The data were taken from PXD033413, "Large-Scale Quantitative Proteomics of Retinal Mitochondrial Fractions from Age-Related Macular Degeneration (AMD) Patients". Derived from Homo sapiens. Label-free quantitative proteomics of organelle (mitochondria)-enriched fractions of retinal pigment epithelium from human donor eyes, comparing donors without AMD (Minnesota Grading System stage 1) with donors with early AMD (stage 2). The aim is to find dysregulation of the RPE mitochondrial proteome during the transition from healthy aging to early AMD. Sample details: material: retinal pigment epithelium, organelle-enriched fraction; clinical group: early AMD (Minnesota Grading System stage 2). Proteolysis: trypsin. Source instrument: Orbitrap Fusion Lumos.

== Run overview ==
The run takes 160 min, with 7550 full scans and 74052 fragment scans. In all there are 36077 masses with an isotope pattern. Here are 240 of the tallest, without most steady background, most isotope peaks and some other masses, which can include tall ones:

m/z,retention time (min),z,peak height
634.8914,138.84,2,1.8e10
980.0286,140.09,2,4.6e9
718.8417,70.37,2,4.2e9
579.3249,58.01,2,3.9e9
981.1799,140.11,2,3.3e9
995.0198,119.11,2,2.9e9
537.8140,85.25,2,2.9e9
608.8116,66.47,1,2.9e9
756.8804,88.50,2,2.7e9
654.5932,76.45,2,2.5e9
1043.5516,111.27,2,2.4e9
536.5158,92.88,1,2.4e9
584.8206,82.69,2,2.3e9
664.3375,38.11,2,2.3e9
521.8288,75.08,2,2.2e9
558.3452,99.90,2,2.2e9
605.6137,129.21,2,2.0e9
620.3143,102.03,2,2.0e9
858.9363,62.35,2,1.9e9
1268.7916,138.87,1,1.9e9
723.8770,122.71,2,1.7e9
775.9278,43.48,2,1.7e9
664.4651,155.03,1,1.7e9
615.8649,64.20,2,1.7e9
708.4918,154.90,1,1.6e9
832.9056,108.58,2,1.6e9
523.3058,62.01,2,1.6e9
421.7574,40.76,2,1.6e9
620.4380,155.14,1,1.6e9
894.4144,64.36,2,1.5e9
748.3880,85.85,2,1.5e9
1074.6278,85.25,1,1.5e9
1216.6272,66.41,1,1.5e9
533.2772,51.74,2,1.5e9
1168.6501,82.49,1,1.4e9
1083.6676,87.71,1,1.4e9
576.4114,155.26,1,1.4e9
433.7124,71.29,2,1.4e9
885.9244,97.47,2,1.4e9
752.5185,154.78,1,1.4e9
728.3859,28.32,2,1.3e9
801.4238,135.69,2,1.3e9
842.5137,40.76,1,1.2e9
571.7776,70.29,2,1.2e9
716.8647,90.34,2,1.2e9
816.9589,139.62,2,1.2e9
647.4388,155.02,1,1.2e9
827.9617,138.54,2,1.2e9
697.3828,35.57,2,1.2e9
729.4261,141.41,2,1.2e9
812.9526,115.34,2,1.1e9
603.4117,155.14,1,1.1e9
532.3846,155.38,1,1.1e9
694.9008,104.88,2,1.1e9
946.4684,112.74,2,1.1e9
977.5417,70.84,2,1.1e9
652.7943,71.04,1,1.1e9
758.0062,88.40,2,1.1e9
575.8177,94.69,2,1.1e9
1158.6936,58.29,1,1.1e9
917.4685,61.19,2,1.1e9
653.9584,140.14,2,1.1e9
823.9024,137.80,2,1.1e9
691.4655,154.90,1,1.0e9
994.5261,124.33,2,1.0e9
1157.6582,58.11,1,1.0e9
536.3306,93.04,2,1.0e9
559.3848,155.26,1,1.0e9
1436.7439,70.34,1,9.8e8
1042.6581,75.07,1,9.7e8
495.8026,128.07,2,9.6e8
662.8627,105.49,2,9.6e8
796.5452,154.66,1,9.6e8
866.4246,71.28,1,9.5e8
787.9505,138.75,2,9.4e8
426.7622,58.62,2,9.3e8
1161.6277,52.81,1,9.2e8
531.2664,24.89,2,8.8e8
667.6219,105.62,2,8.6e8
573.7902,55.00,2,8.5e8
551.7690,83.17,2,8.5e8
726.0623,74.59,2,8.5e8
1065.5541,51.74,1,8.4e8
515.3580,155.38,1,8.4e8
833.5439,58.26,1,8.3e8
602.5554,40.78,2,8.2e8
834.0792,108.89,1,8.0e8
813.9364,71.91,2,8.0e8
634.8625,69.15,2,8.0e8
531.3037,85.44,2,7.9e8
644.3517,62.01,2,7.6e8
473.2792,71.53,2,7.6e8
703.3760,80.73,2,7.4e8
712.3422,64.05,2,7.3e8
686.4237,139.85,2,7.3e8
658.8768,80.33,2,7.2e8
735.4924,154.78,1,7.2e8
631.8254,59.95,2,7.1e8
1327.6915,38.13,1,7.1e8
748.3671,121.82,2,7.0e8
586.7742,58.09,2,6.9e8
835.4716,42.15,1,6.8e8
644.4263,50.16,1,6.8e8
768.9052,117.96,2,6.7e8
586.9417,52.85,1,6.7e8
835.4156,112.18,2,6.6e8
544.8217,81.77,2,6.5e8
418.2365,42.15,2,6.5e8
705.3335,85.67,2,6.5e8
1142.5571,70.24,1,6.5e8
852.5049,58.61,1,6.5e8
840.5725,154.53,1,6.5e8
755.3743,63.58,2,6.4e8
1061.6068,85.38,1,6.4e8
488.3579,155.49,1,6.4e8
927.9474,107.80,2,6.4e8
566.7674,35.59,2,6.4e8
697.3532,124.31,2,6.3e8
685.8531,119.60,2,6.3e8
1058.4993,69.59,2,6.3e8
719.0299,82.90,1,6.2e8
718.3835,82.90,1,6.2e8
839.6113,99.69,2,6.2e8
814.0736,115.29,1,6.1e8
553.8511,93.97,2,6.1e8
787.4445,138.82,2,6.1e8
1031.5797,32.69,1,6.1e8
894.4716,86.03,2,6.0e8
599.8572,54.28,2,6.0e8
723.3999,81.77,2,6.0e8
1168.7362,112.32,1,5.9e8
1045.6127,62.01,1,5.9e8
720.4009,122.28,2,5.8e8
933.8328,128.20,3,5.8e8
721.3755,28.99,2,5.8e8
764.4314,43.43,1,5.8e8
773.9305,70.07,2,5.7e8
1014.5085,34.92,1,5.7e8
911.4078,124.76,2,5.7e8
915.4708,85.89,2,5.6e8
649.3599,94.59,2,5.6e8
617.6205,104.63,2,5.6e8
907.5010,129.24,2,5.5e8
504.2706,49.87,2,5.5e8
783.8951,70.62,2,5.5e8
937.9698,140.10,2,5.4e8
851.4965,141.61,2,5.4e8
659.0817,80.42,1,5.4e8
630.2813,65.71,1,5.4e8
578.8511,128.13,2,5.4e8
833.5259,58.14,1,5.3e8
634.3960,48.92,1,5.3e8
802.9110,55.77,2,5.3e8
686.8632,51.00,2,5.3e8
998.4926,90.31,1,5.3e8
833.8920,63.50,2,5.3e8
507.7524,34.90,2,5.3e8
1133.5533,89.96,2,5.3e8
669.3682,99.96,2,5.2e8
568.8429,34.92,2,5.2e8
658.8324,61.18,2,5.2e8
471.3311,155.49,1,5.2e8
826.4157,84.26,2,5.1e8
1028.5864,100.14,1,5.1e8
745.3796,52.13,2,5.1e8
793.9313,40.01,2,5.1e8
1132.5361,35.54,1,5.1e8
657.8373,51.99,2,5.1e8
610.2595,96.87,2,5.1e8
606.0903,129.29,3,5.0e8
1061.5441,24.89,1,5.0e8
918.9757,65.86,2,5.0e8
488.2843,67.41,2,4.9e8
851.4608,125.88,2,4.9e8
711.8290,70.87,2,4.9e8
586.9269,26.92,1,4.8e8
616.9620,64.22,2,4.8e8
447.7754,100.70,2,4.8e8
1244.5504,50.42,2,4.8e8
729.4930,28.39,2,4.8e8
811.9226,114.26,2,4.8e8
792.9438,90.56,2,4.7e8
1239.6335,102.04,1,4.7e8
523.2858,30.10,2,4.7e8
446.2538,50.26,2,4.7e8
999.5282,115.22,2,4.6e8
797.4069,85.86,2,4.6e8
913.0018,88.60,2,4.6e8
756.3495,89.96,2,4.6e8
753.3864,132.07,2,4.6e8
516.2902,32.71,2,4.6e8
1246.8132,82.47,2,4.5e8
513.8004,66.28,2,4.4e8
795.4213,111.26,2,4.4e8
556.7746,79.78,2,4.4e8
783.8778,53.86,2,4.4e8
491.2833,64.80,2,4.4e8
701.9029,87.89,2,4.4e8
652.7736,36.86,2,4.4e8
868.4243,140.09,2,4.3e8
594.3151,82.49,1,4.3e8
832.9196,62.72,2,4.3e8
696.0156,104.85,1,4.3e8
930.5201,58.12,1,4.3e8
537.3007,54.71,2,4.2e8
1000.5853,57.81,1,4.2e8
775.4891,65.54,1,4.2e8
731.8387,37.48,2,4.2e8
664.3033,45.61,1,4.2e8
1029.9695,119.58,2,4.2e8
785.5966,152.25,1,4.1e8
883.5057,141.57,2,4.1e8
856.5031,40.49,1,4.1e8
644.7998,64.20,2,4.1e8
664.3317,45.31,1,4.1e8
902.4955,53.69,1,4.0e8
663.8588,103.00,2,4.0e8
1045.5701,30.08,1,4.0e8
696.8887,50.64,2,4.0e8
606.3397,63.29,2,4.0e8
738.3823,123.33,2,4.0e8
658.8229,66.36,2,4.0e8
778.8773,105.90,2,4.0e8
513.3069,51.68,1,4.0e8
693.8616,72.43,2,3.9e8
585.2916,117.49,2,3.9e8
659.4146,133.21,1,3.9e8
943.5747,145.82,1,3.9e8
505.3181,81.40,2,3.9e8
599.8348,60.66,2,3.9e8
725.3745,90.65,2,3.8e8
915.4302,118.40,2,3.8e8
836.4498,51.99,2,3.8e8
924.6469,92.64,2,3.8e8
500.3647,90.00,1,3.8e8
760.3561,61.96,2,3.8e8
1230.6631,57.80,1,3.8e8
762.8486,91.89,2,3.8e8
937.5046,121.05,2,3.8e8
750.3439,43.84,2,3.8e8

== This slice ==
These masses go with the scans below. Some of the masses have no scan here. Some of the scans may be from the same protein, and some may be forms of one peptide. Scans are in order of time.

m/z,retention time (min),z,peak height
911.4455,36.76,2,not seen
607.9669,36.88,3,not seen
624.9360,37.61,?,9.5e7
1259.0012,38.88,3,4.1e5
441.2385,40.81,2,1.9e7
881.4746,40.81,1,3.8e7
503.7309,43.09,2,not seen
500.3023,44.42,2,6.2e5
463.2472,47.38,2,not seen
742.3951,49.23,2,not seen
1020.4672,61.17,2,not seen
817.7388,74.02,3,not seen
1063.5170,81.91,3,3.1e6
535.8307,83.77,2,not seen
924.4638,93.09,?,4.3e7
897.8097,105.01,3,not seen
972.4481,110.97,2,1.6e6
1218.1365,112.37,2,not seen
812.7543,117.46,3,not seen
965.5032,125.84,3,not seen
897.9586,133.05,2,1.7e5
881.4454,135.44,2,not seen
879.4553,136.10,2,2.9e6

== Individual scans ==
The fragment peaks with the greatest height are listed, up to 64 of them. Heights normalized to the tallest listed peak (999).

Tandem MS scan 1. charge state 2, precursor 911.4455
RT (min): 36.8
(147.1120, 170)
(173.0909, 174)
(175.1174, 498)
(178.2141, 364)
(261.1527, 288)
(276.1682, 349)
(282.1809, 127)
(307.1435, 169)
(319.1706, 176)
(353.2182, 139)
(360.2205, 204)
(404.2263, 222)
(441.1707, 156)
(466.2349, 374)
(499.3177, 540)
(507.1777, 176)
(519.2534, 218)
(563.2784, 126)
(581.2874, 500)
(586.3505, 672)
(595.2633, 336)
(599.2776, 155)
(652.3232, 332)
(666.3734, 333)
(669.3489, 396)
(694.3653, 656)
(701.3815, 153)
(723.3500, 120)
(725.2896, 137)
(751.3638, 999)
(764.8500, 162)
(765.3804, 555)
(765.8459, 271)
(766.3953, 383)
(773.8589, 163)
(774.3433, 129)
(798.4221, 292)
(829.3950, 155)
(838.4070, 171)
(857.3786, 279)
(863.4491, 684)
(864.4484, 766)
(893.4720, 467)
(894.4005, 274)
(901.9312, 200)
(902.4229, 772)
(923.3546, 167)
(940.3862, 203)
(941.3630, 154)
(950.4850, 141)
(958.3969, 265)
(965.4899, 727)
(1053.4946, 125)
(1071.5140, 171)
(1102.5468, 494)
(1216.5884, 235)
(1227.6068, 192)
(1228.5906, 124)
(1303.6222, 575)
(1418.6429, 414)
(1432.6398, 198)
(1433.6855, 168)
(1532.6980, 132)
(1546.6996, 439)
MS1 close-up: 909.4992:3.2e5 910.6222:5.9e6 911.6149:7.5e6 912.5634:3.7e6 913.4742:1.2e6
Match: FKQDSNHTIGVEFGSR (almost certain)
Source protein: Ras-related protein Rab-4B (RAB4B, P61018)
What each peak is: 175.1174 (y1); 319.1706 (y3); 466.2349 (y4); 751.3638 (y7); 864.4484 (y8); 965.4899 (y9); 1102.5468 (y10); 1216.5884 (y11); 1303.6222 (y12); 652.3232 (y12 2+); 1418.6429 (y13); 1546.6996 (y14); 773.8589 (y14 2+); 276.1682 (b2); 404.2263 (b3); 519.2534 (b4); 857.3786 (b7); 1071.5140 (b9); 1227.6068 (b11); 764.8500 (y14-H2O 2+); 829.3950 (y15-NH3 2+); 1053.4946 (b9-H2O); 902.4229 (p-H2O 2+)

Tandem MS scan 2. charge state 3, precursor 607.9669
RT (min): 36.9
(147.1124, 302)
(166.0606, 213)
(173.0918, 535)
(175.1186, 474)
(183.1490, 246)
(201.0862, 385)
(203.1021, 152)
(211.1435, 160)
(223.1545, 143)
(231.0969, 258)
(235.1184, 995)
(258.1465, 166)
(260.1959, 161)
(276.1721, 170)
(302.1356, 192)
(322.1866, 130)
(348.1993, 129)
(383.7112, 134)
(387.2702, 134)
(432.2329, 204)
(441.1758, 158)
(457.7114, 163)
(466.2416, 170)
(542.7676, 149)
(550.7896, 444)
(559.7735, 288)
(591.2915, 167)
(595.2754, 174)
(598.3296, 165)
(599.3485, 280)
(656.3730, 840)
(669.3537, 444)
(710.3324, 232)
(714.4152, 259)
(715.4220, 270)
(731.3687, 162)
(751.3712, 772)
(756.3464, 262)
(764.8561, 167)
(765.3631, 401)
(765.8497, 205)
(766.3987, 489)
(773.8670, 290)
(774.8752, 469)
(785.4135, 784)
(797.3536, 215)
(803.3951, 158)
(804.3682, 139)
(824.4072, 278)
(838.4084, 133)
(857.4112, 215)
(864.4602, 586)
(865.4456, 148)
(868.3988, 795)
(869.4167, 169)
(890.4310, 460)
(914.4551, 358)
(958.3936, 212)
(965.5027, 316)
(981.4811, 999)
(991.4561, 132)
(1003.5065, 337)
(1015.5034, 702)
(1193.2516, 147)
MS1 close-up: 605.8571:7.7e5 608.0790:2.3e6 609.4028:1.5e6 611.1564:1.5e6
The same neutral mass as scan 1, in a different charge state and at about the same time. Shared peaks include that scan's b2, y1, y4, y7, y8, y9 and y14 2+.
Match: FKQDSNHTIGVEFGSR (highly likely)
Source protein: Ras-related protein Rab-4B (RAB4B, P61018)
What each peak is: 175.1186 (y1); 466.2416 (y4); 595.2754 (y5); 751.3712 (y7); 864.4602 (y8); 965.5027 (y9); 773.8670 (y14 2+); 276.1721 (b2); 824.4072 (b15 2+); 764.8561 (y14-H2O 2+); 765.3631 (y14-NH3 2+)

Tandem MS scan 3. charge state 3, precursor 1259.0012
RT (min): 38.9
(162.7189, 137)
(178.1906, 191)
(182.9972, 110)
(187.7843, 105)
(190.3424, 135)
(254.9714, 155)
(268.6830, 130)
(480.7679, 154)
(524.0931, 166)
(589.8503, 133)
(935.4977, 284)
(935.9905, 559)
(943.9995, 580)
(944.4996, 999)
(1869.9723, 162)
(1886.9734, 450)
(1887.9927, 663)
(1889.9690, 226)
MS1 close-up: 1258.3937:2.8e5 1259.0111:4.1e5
Match: AVYLLSAGQDVQGTSVIANLPFLM[+15.9949]RQNPTETLRR (about even)
Source protein: Serine/threonine-protein phosphatase 4 regulatory subunit 4 (PPP4R4, Q6NUP7), if the peptide is right
What each peak is: 944.4996 (y15 2+); 1887.9927 (b19); 935.4977 (y15-H2O 2+); 935.9905 (y15-NH3 2+); 1869.9723 (b19-H2O)

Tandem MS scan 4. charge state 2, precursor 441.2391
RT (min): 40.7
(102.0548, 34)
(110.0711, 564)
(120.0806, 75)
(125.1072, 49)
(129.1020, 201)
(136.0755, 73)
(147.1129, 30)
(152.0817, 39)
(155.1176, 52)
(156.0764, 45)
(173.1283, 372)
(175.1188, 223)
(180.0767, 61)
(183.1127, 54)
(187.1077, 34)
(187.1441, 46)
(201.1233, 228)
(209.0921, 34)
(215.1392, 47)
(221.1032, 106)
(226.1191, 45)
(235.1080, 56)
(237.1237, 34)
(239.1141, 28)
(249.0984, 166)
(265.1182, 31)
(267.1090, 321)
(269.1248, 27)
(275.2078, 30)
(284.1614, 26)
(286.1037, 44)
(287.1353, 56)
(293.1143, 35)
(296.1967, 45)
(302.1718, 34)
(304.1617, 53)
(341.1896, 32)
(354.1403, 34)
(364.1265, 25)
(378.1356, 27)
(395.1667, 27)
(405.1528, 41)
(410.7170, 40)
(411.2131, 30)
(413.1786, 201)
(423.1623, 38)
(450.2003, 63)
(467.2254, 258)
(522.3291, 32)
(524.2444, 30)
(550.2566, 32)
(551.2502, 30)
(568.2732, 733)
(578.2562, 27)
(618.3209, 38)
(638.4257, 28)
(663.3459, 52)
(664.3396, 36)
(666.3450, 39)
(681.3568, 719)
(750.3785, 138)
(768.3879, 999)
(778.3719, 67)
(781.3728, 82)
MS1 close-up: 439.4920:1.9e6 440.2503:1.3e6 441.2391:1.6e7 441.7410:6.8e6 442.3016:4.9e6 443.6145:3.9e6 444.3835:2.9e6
Match: LSLTYER (almost certain)
Source protein: V-type proton ATPase subunit S1 (ATP6AP1, Q15904)
What each peak is: 175.1188 (y1); 304.1617 (y2); 467.2254 (y3); 568.2732 (y4); 681.3568 (y5); 768.3879 (y6); 201.1233 (b2); 287.1353 (y2-NH3); 450.2003 (y3-NH3); 550.2566 (y4-H2O); 551.2502 (y4-NH3); 663.3459 (y5-H2O); 750.3785 (y6-H2O); 183.1127 (b2-H2O); 296.1967 (b3-H2O); 173.1283 (a2); 187.1441 (internal LT-CO); 215.1392 (internal LT); 237.1237 (internal TY-CO); 265.1182 (internal TY); 284.1614 (internal SLT-H2O); 293.1143 (internal YE); 302.1718 (internal SLT); 102.0548 (Imm-E); 136.0755 (Imm-Y)

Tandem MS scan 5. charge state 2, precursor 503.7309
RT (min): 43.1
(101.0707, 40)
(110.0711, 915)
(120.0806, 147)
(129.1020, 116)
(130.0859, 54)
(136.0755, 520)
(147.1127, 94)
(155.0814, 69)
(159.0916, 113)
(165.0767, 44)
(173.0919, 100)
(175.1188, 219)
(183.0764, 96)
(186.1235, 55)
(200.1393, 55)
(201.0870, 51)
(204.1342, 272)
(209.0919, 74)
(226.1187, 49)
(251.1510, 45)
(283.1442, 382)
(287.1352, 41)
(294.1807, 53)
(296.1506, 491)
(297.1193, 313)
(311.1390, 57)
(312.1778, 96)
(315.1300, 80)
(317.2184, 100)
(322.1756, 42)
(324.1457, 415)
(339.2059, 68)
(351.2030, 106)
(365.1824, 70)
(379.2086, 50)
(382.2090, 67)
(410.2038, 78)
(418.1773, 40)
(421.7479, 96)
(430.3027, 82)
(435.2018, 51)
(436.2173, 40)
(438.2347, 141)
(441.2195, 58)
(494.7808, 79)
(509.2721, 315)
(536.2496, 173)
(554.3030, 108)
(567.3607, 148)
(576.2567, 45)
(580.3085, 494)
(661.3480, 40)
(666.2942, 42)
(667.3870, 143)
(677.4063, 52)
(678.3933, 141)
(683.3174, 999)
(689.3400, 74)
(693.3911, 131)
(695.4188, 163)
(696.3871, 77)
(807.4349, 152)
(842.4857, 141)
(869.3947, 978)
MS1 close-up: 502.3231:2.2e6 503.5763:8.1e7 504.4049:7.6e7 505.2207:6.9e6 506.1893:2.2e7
Match: HWFTMER (almost certain)
Source protein: V-type proton ATPase subunit S1 (ATP6AP1, Q15904)
What each peak is: 175.1188 (y1); 435.2018 (y3); 536.2496 (y4); 683.3174 (y5); 869.3947 (y6); 324.1457 (b2); 287.1352 (y2-NH3); 418.1773 (y3-NH3); 666.2942 (y5-NH3); 296.1506 (a2); 110.0711 (Imm-H); 120.0806 (Imm-F); 159.0916 (Imm-W)
Probable co-eluting peptide: YFQHLLGK (2+, m/z 503.28): 147.1127 (y1); 204.1342 (y2); 311.1390 (b2); 317.2184 (y3); 430.3027 (y4); 567.3607 (y5); 576.2567 (b4); 689.3400 (b5); 695.4188 (y6); 842.4857 (y7)

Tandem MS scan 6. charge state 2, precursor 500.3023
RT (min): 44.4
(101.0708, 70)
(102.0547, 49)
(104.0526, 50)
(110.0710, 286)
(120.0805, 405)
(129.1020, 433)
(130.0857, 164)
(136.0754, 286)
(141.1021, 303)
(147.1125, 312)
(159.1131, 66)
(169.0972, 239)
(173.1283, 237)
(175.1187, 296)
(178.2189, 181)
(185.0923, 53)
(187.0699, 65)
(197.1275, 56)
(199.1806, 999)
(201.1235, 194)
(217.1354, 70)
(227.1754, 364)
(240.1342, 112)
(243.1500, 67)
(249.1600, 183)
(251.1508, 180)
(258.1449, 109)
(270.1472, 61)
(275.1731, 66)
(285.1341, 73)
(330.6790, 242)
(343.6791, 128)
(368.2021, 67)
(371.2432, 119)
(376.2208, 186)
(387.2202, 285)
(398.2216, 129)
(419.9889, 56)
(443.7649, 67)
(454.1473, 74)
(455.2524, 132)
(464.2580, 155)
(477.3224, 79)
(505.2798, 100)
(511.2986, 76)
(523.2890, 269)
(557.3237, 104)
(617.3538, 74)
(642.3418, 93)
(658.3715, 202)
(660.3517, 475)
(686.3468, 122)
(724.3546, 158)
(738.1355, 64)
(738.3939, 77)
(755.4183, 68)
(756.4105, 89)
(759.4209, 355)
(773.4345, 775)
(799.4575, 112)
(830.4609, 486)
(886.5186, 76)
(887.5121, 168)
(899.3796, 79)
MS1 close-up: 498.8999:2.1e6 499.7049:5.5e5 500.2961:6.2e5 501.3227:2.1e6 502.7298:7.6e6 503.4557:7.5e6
Match: LILHFTQK (almost certain)
Source protein: Solute carrier family 22 member 23 (SLC22A23, A1A5C7)
What each peak is: 147.1125 (y1); 275.1731 (y2); 376.2208 (y3); 523.2890 (y4); 660.3517 (y5); 330.6790 (y5 2+); 773.4345 (y6); 387.2202 (y6 2+); 886.5186 (y7); 443.7649 (y7 2+); 227.1754 (b2); 477.3224 (b4); 129.1020 (y1-H2O); 130.0857 (y1-NH3); 258.1449 (y2-NH3); 505.2798 (y4-H2O); 642.3418 (y5-H2O); 755.4183 (y6-H2O); 756.4105 (y6-NH3); 199.1806 (a2); 251.1508 (internal LH); 285.1341 (internal HF); 398.2216 (internal LHF); 101.0708 (Imm-Q); 110.0710 (Imm-H); 120.0805 (Imm-F)

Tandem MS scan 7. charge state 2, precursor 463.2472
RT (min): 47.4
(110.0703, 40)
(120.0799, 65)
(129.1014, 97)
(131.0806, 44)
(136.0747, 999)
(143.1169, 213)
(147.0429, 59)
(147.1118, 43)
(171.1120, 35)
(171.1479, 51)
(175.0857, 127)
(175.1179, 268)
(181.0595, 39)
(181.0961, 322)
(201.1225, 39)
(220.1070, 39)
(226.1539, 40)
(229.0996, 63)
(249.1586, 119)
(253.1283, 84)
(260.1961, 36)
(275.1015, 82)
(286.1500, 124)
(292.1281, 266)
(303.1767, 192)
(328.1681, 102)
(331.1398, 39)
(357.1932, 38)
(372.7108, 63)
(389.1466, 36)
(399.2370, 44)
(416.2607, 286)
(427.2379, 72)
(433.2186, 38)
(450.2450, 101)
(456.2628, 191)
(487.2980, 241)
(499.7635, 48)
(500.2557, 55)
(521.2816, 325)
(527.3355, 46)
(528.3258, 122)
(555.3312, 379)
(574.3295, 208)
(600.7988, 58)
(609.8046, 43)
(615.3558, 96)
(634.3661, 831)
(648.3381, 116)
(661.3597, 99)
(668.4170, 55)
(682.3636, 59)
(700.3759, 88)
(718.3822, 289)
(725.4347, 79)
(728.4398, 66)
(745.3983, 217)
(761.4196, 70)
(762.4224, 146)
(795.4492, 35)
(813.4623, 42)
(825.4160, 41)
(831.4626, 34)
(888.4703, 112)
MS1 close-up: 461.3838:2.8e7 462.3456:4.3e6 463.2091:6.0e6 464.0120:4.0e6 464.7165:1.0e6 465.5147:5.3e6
Match: YQLAFQR (almost certain)
Source protein: Guanine nucleotide-binding protein G(I)/G(S)/G(O) subunit gamma-13 (GNG13, Q9P2W3)
What each peak is: 175.1179 (y1); 303.1767 (y2); 450.2450 (y3); 521.2816 (y4); 634.3661 (y5); 762.4224 (y6); 292.1281 (b2); 286.1500 (y2-NH3); 433.2186 (y3-NH3); 745.3983 (y6-NH3); 275.1015 (b2-NH3); 120.0799 (Imm-F); 136.0747 (Imm-Y)
Probable co-eluting peptide: KPMVVLGSSALQR (3+, m/z 462.60): 226.1539 (b2); 357.1932 (b3); 416.2607 (y3); 456.2628 (b4); 487.2980 (y4); 555.3312 (b5); 574.3295 (y5); 661.3597 (y6); 668.4170 (b6); 718.3822 (y7); 725.4347 (b7); 831.4626 (y8)

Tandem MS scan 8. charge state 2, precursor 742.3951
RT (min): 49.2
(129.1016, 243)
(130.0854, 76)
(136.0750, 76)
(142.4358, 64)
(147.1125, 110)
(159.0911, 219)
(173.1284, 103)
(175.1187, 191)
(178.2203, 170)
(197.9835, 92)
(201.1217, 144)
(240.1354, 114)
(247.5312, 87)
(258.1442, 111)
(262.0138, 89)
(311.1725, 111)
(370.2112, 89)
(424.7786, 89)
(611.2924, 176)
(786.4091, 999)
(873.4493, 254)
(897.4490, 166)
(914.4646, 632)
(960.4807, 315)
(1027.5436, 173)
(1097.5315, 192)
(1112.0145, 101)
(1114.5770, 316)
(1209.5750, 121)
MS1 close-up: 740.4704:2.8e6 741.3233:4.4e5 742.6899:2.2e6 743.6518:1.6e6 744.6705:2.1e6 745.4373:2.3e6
Match: LGAQSIQPTANLDR (highly likely)
Source protein: Protein-tyrosine kinase 2-beta (PTK2B, Q14289)
What each peak is: 175.1187 (y1); 786.4091 (y7); 914.4646 (y8); 1027.5436 (y9); 1114.5770 (y10); 370.2112 (b4); 897.4490 (y8-NH3)
Probable co-eluting peptide: VTWHSPC[+57.0215]EVLQK (2+, m/z 742.37): 147.1125 (y1); 201.1217 (b2); 611.2924 (b5); 873.4493 (y7); 960.4807 (y8); 1097.5315 (y9); 1209.5750 (b10)

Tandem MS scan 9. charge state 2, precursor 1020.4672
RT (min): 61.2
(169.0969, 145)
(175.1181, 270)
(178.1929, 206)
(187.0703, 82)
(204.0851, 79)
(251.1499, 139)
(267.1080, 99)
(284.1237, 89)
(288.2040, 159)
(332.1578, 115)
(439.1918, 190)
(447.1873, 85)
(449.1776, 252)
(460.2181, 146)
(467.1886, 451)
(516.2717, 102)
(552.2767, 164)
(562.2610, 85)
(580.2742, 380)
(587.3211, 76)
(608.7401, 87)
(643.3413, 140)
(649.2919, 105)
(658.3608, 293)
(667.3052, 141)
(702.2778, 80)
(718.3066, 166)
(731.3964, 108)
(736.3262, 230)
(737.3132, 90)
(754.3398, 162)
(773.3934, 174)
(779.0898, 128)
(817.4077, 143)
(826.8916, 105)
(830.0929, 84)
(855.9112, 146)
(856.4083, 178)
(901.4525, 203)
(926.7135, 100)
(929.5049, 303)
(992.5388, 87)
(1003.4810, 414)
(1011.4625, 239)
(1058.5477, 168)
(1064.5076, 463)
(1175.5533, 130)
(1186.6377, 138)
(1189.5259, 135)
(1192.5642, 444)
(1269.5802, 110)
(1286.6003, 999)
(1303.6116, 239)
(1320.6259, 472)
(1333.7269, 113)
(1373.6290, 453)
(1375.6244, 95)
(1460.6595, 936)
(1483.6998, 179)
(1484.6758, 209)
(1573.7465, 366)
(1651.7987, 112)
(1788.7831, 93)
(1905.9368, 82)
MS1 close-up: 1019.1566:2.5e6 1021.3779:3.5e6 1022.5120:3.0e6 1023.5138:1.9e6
Match: EAEHLSSPWGESSPEELR (almost certain)
Source protein: GATOR2 complex protein WDR59 (WDR59, Q6PJI9)
What each peak is: 175.1181 (y1); 288.2040 (y2); 643.3413 (y5); 817.4077 (y7); 1003.4810 (y9); 1286.6003 (y11); 1373.6290 (y12); 1460.6595 (y13); 1573.7465 (y14); 855.9112 (y15 2+); 467.1886 (b4); 580.2742 (b5); 667.3052 (b6); 754.3398 (b7); 1269.5802 (y11-NH3); 449.1776 (b4-H2O); 562.2610 (b5-H2O); 649.2919 (b6-H2O); 736.3262 (b7-H2O); 439.1918 (a4); 552.2767 (a5); 1011.4625 (p-H2O 2+); 187.0703 (internal GE); 251.1499 (internal HL); 267.1080 (internal EH); 856.4083 (y15 2+ 13C)

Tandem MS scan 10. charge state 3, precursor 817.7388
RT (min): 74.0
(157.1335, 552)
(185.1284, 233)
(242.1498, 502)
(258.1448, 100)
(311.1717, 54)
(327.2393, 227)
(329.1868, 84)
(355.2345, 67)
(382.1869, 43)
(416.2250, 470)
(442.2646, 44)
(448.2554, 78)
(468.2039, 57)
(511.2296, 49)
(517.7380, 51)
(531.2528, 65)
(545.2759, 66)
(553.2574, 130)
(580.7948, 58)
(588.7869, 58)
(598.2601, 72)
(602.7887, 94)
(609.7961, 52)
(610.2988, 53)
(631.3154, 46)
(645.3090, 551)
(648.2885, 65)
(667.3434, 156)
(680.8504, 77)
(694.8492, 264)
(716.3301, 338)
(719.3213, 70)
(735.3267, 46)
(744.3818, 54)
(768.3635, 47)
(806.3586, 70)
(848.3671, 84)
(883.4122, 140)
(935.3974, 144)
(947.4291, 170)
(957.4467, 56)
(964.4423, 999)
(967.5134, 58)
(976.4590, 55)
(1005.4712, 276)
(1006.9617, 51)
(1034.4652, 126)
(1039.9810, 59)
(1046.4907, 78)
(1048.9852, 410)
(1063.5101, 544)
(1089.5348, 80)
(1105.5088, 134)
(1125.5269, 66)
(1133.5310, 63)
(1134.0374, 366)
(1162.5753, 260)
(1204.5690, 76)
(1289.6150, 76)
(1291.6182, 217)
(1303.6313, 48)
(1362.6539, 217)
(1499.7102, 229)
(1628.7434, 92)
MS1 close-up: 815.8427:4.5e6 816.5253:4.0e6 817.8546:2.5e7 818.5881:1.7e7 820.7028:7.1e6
Match: ALGISPFHEHAEVVFTANDSGPR (almost certain)
Source protein: Transthyretin (TTR, P02766)
What each peak is: 329.1868 (y3); 416.2250 (y4); 531.2528 (y5); 716.3301 (y7); 964.4423 (y9); 1063.5101 (y10); 1162.5753 (y11); 1291.6182 (y12); 1362.6539 (y13); 1499.7102 (y14); 1628.7434 (y15); 883.4122 (y16 2+); 1005.4712 (y18 2+); 1048.9852 (y19 2+); 1105.5088 (y20 2+); 1134.0374 (y21 2+); 185.1284 (b2); 242.1498 (b3); 355.2345 (b4); 442.2646 (b5); 1089.5348 (b10); 545.2759 (b10 2+); 580.7948 (b11 2+); 1289.6150 (b12); 645.3090 (b12 2+); 694.8492 (b13 2+); 744.3818 (b14 2+); 947.4291 (y9-NH3); 1046.4907 (y10-NH3); 806.3586 (y15-NH3 2+); 1039.9810 (y19-H2O 2+); 1125.5269 (y21-NH3 2+); 157.1335 (a2); 327.2393 (a4); 258.1448 (internal GIS); 382.1869 (internal PFH); 511.2296 (internal PFHE); 648.2885 (internal PFHEH); 719.3213 (internal PFHEHA)

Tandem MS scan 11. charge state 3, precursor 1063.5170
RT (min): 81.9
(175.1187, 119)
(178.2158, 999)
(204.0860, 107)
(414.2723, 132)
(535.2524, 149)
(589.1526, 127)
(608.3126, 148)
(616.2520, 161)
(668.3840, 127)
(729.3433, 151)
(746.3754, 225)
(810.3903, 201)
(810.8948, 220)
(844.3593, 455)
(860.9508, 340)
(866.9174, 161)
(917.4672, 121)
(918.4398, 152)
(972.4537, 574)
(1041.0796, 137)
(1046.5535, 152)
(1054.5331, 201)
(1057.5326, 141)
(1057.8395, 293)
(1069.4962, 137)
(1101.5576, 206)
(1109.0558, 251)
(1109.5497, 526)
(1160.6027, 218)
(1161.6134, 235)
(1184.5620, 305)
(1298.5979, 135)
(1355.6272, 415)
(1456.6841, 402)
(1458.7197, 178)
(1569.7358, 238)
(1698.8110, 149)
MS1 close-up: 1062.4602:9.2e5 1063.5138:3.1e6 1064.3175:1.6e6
Match: RPSC[+57.0215]DIDKPPPNIELTGNGYNELTGQFR (highly likely)
Source protein: Complement component C7 (C7, P10643)
What each peak is: 175.1187 (y1); 608.3126 (y5); 1184.5620 (y10); 1298.5979 (y11); 1355.6272 (y12); 1456.6841 (y13); 1569.7358 (y14); 1698.8110 (y15); 1109.0558 (y20 2+); 616.2520 (b5); 729.3433 (b6); 844.3593 (b7); 972.4537 (b8); 1069.4962 (b9); 535.2524 (b9 2+); 810.3903 (b14 2+); 917.4672 (b16 2+); 1109.5497 (y9-H2O); 1057.5326 (p-H2O 3+); 1057.8395 (p-NH3 3+); 810.8948 (b14 2+ 13C)

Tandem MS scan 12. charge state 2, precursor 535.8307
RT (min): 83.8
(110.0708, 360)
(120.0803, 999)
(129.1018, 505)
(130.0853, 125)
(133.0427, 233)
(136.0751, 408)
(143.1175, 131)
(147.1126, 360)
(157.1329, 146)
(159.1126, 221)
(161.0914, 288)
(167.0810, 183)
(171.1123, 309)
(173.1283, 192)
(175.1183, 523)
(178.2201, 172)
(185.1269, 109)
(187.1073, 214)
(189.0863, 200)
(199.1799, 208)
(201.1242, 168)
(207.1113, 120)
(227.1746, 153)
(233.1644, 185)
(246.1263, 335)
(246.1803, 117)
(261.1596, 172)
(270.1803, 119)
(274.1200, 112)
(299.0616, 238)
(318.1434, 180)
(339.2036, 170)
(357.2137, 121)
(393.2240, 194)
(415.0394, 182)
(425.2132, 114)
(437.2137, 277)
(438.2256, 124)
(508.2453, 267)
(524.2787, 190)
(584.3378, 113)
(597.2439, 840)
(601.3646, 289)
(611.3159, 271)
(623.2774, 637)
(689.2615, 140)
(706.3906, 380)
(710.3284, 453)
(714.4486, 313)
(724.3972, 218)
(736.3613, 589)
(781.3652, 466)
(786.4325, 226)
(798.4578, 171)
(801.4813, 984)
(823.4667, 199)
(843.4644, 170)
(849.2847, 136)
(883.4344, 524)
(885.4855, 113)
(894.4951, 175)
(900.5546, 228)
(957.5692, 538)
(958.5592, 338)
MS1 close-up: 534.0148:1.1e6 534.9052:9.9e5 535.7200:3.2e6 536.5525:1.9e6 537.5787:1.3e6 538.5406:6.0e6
Match: LGVSIQNLVK (almost certain)
Source protein: Phospholipid-transporting ATPase ABCA1 (ABCA1, O95477)
What each peak is: 147.1126 (y1); 246.1803 (y2); 601.3646 (y5); 714.4486 (y6); 801.4813 (y7); 900.5546 (y8); 957.5692 (y9); 171.1123 (b2); 270.1803 (b3); 357.2137 (b4); 129.1018 (y1-H2O); 130.0853 (y1-NH3); 584.3378 (y5-NH3); 339.2036 (b4-H2O); 143.1175 (a2)

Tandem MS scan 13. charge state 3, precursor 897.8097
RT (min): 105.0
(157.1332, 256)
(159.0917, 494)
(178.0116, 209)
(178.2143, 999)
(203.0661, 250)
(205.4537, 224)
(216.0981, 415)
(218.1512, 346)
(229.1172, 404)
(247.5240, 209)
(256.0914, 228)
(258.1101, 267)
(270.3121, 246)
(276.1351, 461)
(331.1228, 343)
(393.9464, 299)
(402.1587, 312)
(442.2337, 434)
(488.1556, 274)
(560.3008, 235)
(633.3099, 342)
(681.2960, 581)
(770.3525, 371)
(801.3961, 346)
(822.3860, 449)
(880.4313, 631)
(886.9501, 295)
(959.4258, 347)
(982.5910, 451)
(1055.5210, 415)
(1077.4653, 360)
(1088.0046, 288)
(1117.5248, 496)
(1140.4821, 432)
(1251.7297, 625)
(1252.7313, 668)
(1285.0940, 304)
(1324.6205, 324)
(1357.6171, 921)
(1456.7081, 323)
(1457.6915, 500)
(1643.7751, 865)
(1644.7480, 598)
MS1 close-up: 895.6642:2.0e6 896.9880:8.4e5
Match: QETAQISSNPPTSVPTAPALSSVIAPK (about even)
Source protein: TOM1-like protein 1 (TOM1L1, O75674), if the peptide is right
What each peak is: 982.5910 (y10); 1251.7297 (y13); 258.1101 (b2); 959.4258 (b9); 1324.6205 (b13-NH3); 1252.7313 (y13 13C)

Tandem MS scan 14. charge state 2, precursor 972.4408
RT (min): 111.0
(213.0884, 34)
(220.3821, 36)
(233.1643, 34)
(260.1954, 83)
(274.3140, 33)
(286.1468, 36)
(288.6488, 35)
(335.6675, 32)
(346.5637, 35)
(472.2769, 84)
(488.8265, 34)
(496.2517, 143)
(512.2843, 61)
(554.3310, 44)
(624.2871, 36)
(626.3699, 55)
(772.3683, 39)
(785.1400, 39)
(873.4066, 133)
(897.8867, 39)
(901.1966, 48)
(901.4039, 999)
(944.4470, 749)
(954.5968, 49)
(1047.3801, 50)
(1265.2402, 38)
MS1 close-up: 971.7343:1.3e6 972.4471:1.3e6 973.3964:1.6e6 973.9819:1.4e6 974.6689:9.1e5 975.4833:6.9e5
Match: unassigned

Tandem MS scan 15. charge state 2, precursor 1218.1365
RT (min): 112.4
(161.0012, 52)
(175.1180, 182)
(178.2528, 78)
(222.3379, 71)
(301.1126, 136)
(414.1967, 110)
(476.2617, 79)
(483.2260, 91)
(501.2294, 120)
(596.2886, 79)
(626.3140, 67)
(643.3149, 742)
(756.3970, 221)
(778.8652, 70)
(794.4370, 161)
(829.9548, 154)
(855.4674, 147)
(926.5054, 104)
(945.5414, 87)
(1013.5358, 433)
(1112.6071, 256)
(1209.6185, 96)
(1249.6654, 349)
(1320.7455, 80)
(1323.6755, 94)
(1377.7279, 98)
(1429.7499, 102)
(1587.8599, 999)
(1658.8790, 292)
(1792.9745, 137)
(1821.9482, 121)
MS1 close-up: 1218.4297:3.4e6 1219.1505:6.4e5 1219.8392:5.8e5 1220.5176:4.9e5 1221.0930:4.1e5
Match: SINGELYAPLQHVSAVLPGGAADR (almost certain)
Source protein: Sorting nexin-27 (SNX27, Q96L92)
What each peak is: 175.1180 (y1); 643.3149 (y7); 756.3970 (y8); 855.4674 (y9); 926.5054 (y10); 1013.5358 (y11); 1112.6071 (y12); 1249.6654 (y13); 1377.7279 (y14); 1587.8599 (y16); 794.4370 (y16 2+); 1658.8790 (y17); 829.9548 (y17 2+); 1821.9482 (y18); 501.2294 (b5); 1323.6755 (b12); 1792.9745 (b17); 483.2260 (b5-H2O); 1209.6185 (p-NH3 2+); 301.1126 (internal NGE); 414.1967 (internal INGE); 476.2617 (internal PLQH)

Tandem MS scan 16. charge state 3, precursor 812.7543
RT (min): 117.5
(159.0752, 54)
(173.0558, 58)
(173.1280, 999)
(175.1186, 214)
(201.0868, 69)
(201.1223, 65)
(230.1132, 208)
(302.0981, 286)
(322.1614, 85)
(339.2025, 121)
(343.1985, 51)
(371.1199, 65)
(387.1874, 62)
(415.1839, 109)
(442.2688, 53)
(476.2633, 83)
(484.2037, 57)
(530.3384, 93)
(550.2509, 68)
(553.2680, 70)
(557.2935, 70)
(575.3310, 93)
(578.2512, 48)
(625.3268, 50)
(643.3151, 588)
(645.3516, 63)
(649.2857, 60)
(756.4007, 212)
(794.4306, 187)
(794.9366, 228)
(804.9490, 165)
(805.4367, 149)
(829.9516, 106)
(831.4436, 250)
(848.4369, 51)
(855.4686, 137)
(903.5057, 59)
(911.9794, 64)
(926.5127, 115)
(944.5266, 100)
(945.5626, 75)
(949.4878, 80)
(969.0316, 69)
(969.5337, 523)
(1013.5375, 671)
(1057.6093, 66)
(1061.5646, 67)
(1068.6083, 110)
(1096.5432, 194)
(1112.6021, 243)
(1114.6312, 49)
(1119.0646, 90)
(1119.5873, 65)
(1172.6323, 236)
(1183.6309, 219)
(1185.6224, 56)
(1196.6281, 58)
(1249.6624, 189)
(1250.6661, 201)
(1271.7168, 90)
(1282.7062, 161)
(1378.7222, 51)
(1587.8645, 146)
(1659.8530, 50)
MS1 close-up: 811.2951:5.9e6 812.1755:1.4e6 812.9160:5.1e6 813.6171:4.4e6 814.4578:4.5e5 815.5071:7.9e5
Compared with scan 15, this peptide measures about 0.98 Da heavier. The peaks in common include scan 15's y9, y10, y11, y12, y13, y16, y16 2+ and y17 2+.
Match: SIN[+0.9840]GELYAPLQHVSAVLPGGAADR (highly likely)
Source protein: Sorting nexin-27 (SNX27, Q96L92)
What each peak is: 175.1186 (y1); 643.3151 (y7); 322.1614 (y7 2+); 756.4007 (y8); 855.4686 (y9); 926.5127 (y10); 1013.5375 (y11); 1112.6021 (y12); 1249.6624 (y13); 1587.8645 (y16); 794.4306 (y16 2+); 829.9516 (y17 2+); 201.1223 (b2); 484.2037 (b5-H2O); 173.1280 (a2); 159.0752 (internal SA); 173.0558 (internal N[+0.9840]G); 302.0981 (internal N[+0.9840]GE); 339.2025 (internal PLQ); 415.1839 (internal IN[+0.9840]GE); 476.2633 (internal PLQH); 575.3310 (internal PLQHV); 794.9366 (y16 2+ 13C); 1250.6661 (y13 13C)

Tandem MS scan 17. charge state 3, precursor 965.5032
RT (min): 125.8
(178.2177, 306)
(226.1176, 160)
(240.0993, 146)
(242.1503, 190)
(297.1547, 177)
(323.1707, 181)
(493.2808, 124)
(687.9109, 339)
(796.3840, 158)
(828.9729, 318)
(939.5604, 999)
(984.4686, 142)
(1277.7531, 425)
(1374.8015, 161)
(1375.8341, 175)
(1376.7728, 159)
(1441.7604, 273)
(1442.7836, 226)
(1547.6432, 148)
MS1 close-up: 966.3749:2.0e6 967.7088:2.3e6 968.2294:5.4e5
Match: EQEPAQLNGAAEPGAGPPQLPEALLLQR (about even)
Source protein: Alpha-1-syntrophin (SNTA1, Q13424), if the peptide is right
What each peak is: 939.5604 (y8); 1277.7531 (y11); 1374.8015 (y12); 687.9109 (y12 2+); 828.9729 (y16 2+); 796.3840 (b7); 240.0993 (b2-H2O); 226.1176 (internal PQ); 242.1503 (internal QL); 297.1547 (internal PAQ); 323.1707 (internal PPQ)

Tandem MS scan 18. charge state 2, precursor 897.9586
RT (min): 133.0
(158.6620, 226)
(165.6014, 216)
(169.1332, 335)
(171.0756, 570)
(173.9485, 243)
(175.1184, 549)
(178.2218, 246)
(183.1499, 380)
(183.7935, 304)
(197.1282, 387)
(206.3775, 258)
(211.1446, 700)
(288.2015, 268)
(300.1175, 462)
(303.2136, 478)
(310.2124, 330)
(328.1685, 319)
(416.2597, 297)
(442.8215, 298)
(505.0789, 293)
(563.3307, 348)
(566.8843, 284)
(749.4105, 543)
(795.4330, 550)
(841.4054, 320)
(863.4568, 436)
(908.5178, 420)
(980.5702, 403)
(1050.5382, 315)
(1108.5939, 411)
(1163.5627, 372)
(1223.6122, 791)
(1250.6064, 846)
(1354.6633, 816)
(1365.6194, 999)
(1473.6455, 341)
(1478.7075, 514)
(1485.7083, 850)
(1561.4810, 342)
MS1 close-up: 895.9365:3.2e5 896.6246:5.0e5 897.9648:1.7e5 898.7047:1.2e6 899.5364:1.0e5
Match: LPVMMDEALSYLEKR (almost certain)
Source protein: Dolichyl-phosphate beta-glucosyltransferase (ALG5, Q9Y673)
What each peak is: 175.1184 (y1); 303.2136 (y2); 795.4330 (y6); 908.5178 (y7); 1108.5939 (y9); 1223.6122 (y10); 1354.6633 (y11); 1485.7083 (y12); 841.4054 (y14 2+); 211.1446 (b2); 310.2124 (b3); 183.1499 (a2); 328.1685 (internal PVM)

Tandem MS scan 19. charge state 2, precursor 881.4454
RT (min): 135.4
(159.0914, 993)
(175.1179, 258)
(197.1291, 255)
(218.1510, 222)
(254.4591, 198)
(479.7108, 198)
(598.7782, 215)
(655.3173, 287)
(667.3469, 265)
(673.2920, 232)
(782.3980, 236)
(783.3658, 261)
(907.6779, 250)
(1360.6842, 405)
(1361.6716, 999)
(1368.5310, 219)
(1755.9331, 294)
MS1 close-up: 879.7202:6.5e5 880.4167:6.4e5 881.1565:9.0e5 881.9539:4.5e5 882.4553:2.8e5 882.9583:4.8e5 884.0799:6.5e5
Match: no peptide assigned

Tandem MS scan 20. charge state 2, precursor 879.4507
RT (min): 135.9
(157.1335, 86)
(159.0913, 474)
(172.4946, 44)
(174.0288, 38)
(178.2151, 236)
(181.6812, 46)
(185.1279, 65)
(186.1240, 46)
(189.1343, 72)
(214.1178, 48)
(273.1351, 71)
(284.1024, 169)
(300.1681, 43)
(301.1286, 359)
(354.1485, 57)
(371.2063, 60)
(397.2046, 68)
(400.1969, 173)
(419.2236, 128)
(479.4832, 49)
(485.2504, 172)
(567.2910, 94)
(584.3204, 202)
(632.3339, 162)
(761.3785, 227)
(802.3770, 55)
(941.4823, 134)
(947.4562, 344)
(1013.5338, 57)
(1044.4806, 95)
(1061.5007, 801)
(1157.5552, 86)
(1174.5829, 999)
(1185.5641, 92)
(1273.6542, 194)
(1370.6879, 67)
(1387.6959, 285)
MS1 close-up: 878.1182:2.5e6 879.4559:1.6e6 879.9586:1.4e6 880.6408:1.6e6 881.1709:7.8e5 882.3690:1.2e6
Match: AIWNVINWENVTER[+14.0157] (more likely than not); else AIWNVINWENVTE[+14.0157]R (less likely)
Too few site-determining ions to place the modification firmly.
Source protein: Superoxide dismutase [Mn], mitochondrial (SOD2, P04179)
What each peak is, taking the likeliest candidate: 189.1343 (y1); 419.2236 (y3); 632.3339 (y5); 761.3785 (y6); 947.4562 (y7); 1061.5007 (y8); 1174.5829 (y9); 1273.6542 (y10); 1387.6959 (y11); 185.1279 (b2); 371.2063 (b3); 485.2504 (b4); 584.3204 (b5); 300.1681 (y2-H2O); 1044.4806 (y8-NH3); 1157.5552 (y9-NH3); 567.2910 (b5-NH3); 157.1335 (a2); 186.1240 (internal NV-CO); 214.1178 (internal NV); 273.1351 (internal WN-CO); 301.1286 (internal WN); 400.1969 (internal WNV); 159.0913 (Imm-W)

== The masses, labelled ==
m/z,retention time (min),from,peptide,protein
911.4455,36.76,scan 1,FKQDSNHTIGVEFGSR,RAB4B
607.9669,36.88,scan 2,FKQDSNHTIGVEFGSR,RAB4B
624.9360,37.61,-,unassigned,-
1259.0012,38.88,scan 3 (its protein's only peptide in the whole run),AVYLLSAGQDVQGTSVIANLPFLM[+15.9949]RQNPTETLRR (uncertain),"PPP4R4, if the peptide is right (rests on one peptide)"
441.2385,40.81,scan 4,LSLTYER,ATP6AP1
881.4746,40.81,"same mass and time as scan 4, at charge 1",LSLTYER,ATP6AP1
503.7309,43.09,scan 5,HWFTMER,ATP6AP1
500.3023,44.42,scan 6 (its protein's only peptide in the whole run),LILHFTQK,SLC22A23 (rests on one peptide)
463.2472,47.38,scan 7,YQLAFQR,GNG13
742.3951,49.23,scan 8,LGAQSIQPTANLDR,PTK2B
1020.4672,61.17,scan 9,EAEHLSSPWGESSPEELR,WDR59
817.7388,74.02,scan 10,ALGISPFHEHAEVVFTANDSGPR,TTR
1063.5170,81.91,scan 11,RPSC[+57.0215]DIDKPPPNIELTGNGYNELTGQFR,C7
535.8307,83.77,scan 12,LGVSIQNLVK,ABCA1
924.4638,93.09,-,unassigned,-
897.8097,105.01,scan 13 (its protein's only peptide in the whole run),QETAQISSNPPTSVPTAPALSSVIAPK (uncertain),"TOM1L1, if the peptide is right (rests on one peptide)"
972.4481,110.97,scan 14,unassigned,-
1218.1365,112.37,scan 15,SINGELYAPLQHVSAVLPGGAADR,SNX27
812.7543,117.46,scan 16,SIN[+0.9840]GELYAPLQHVSAVLPGGAADR,SNX27
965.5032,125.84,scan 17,EQEPAQLNGAAEPGAGPPQLPEALLLQR (uncertain),"SNTA1, if the peptide is right"
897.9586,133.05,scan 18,LPVMMDEALSYLEKR,ALG5
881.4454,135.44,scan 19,unassigned,-
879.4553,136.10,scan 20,AIWNVINWENVTER[+14.0157] (site uncertain),SOD2

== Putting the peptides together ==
- Scans 4 and 5: 2 peptides of V-type proton ATPase subunit S1 (ATP6AP1, Q15904). These scans cover residues 309-315 and 338-344 of its 470 residues.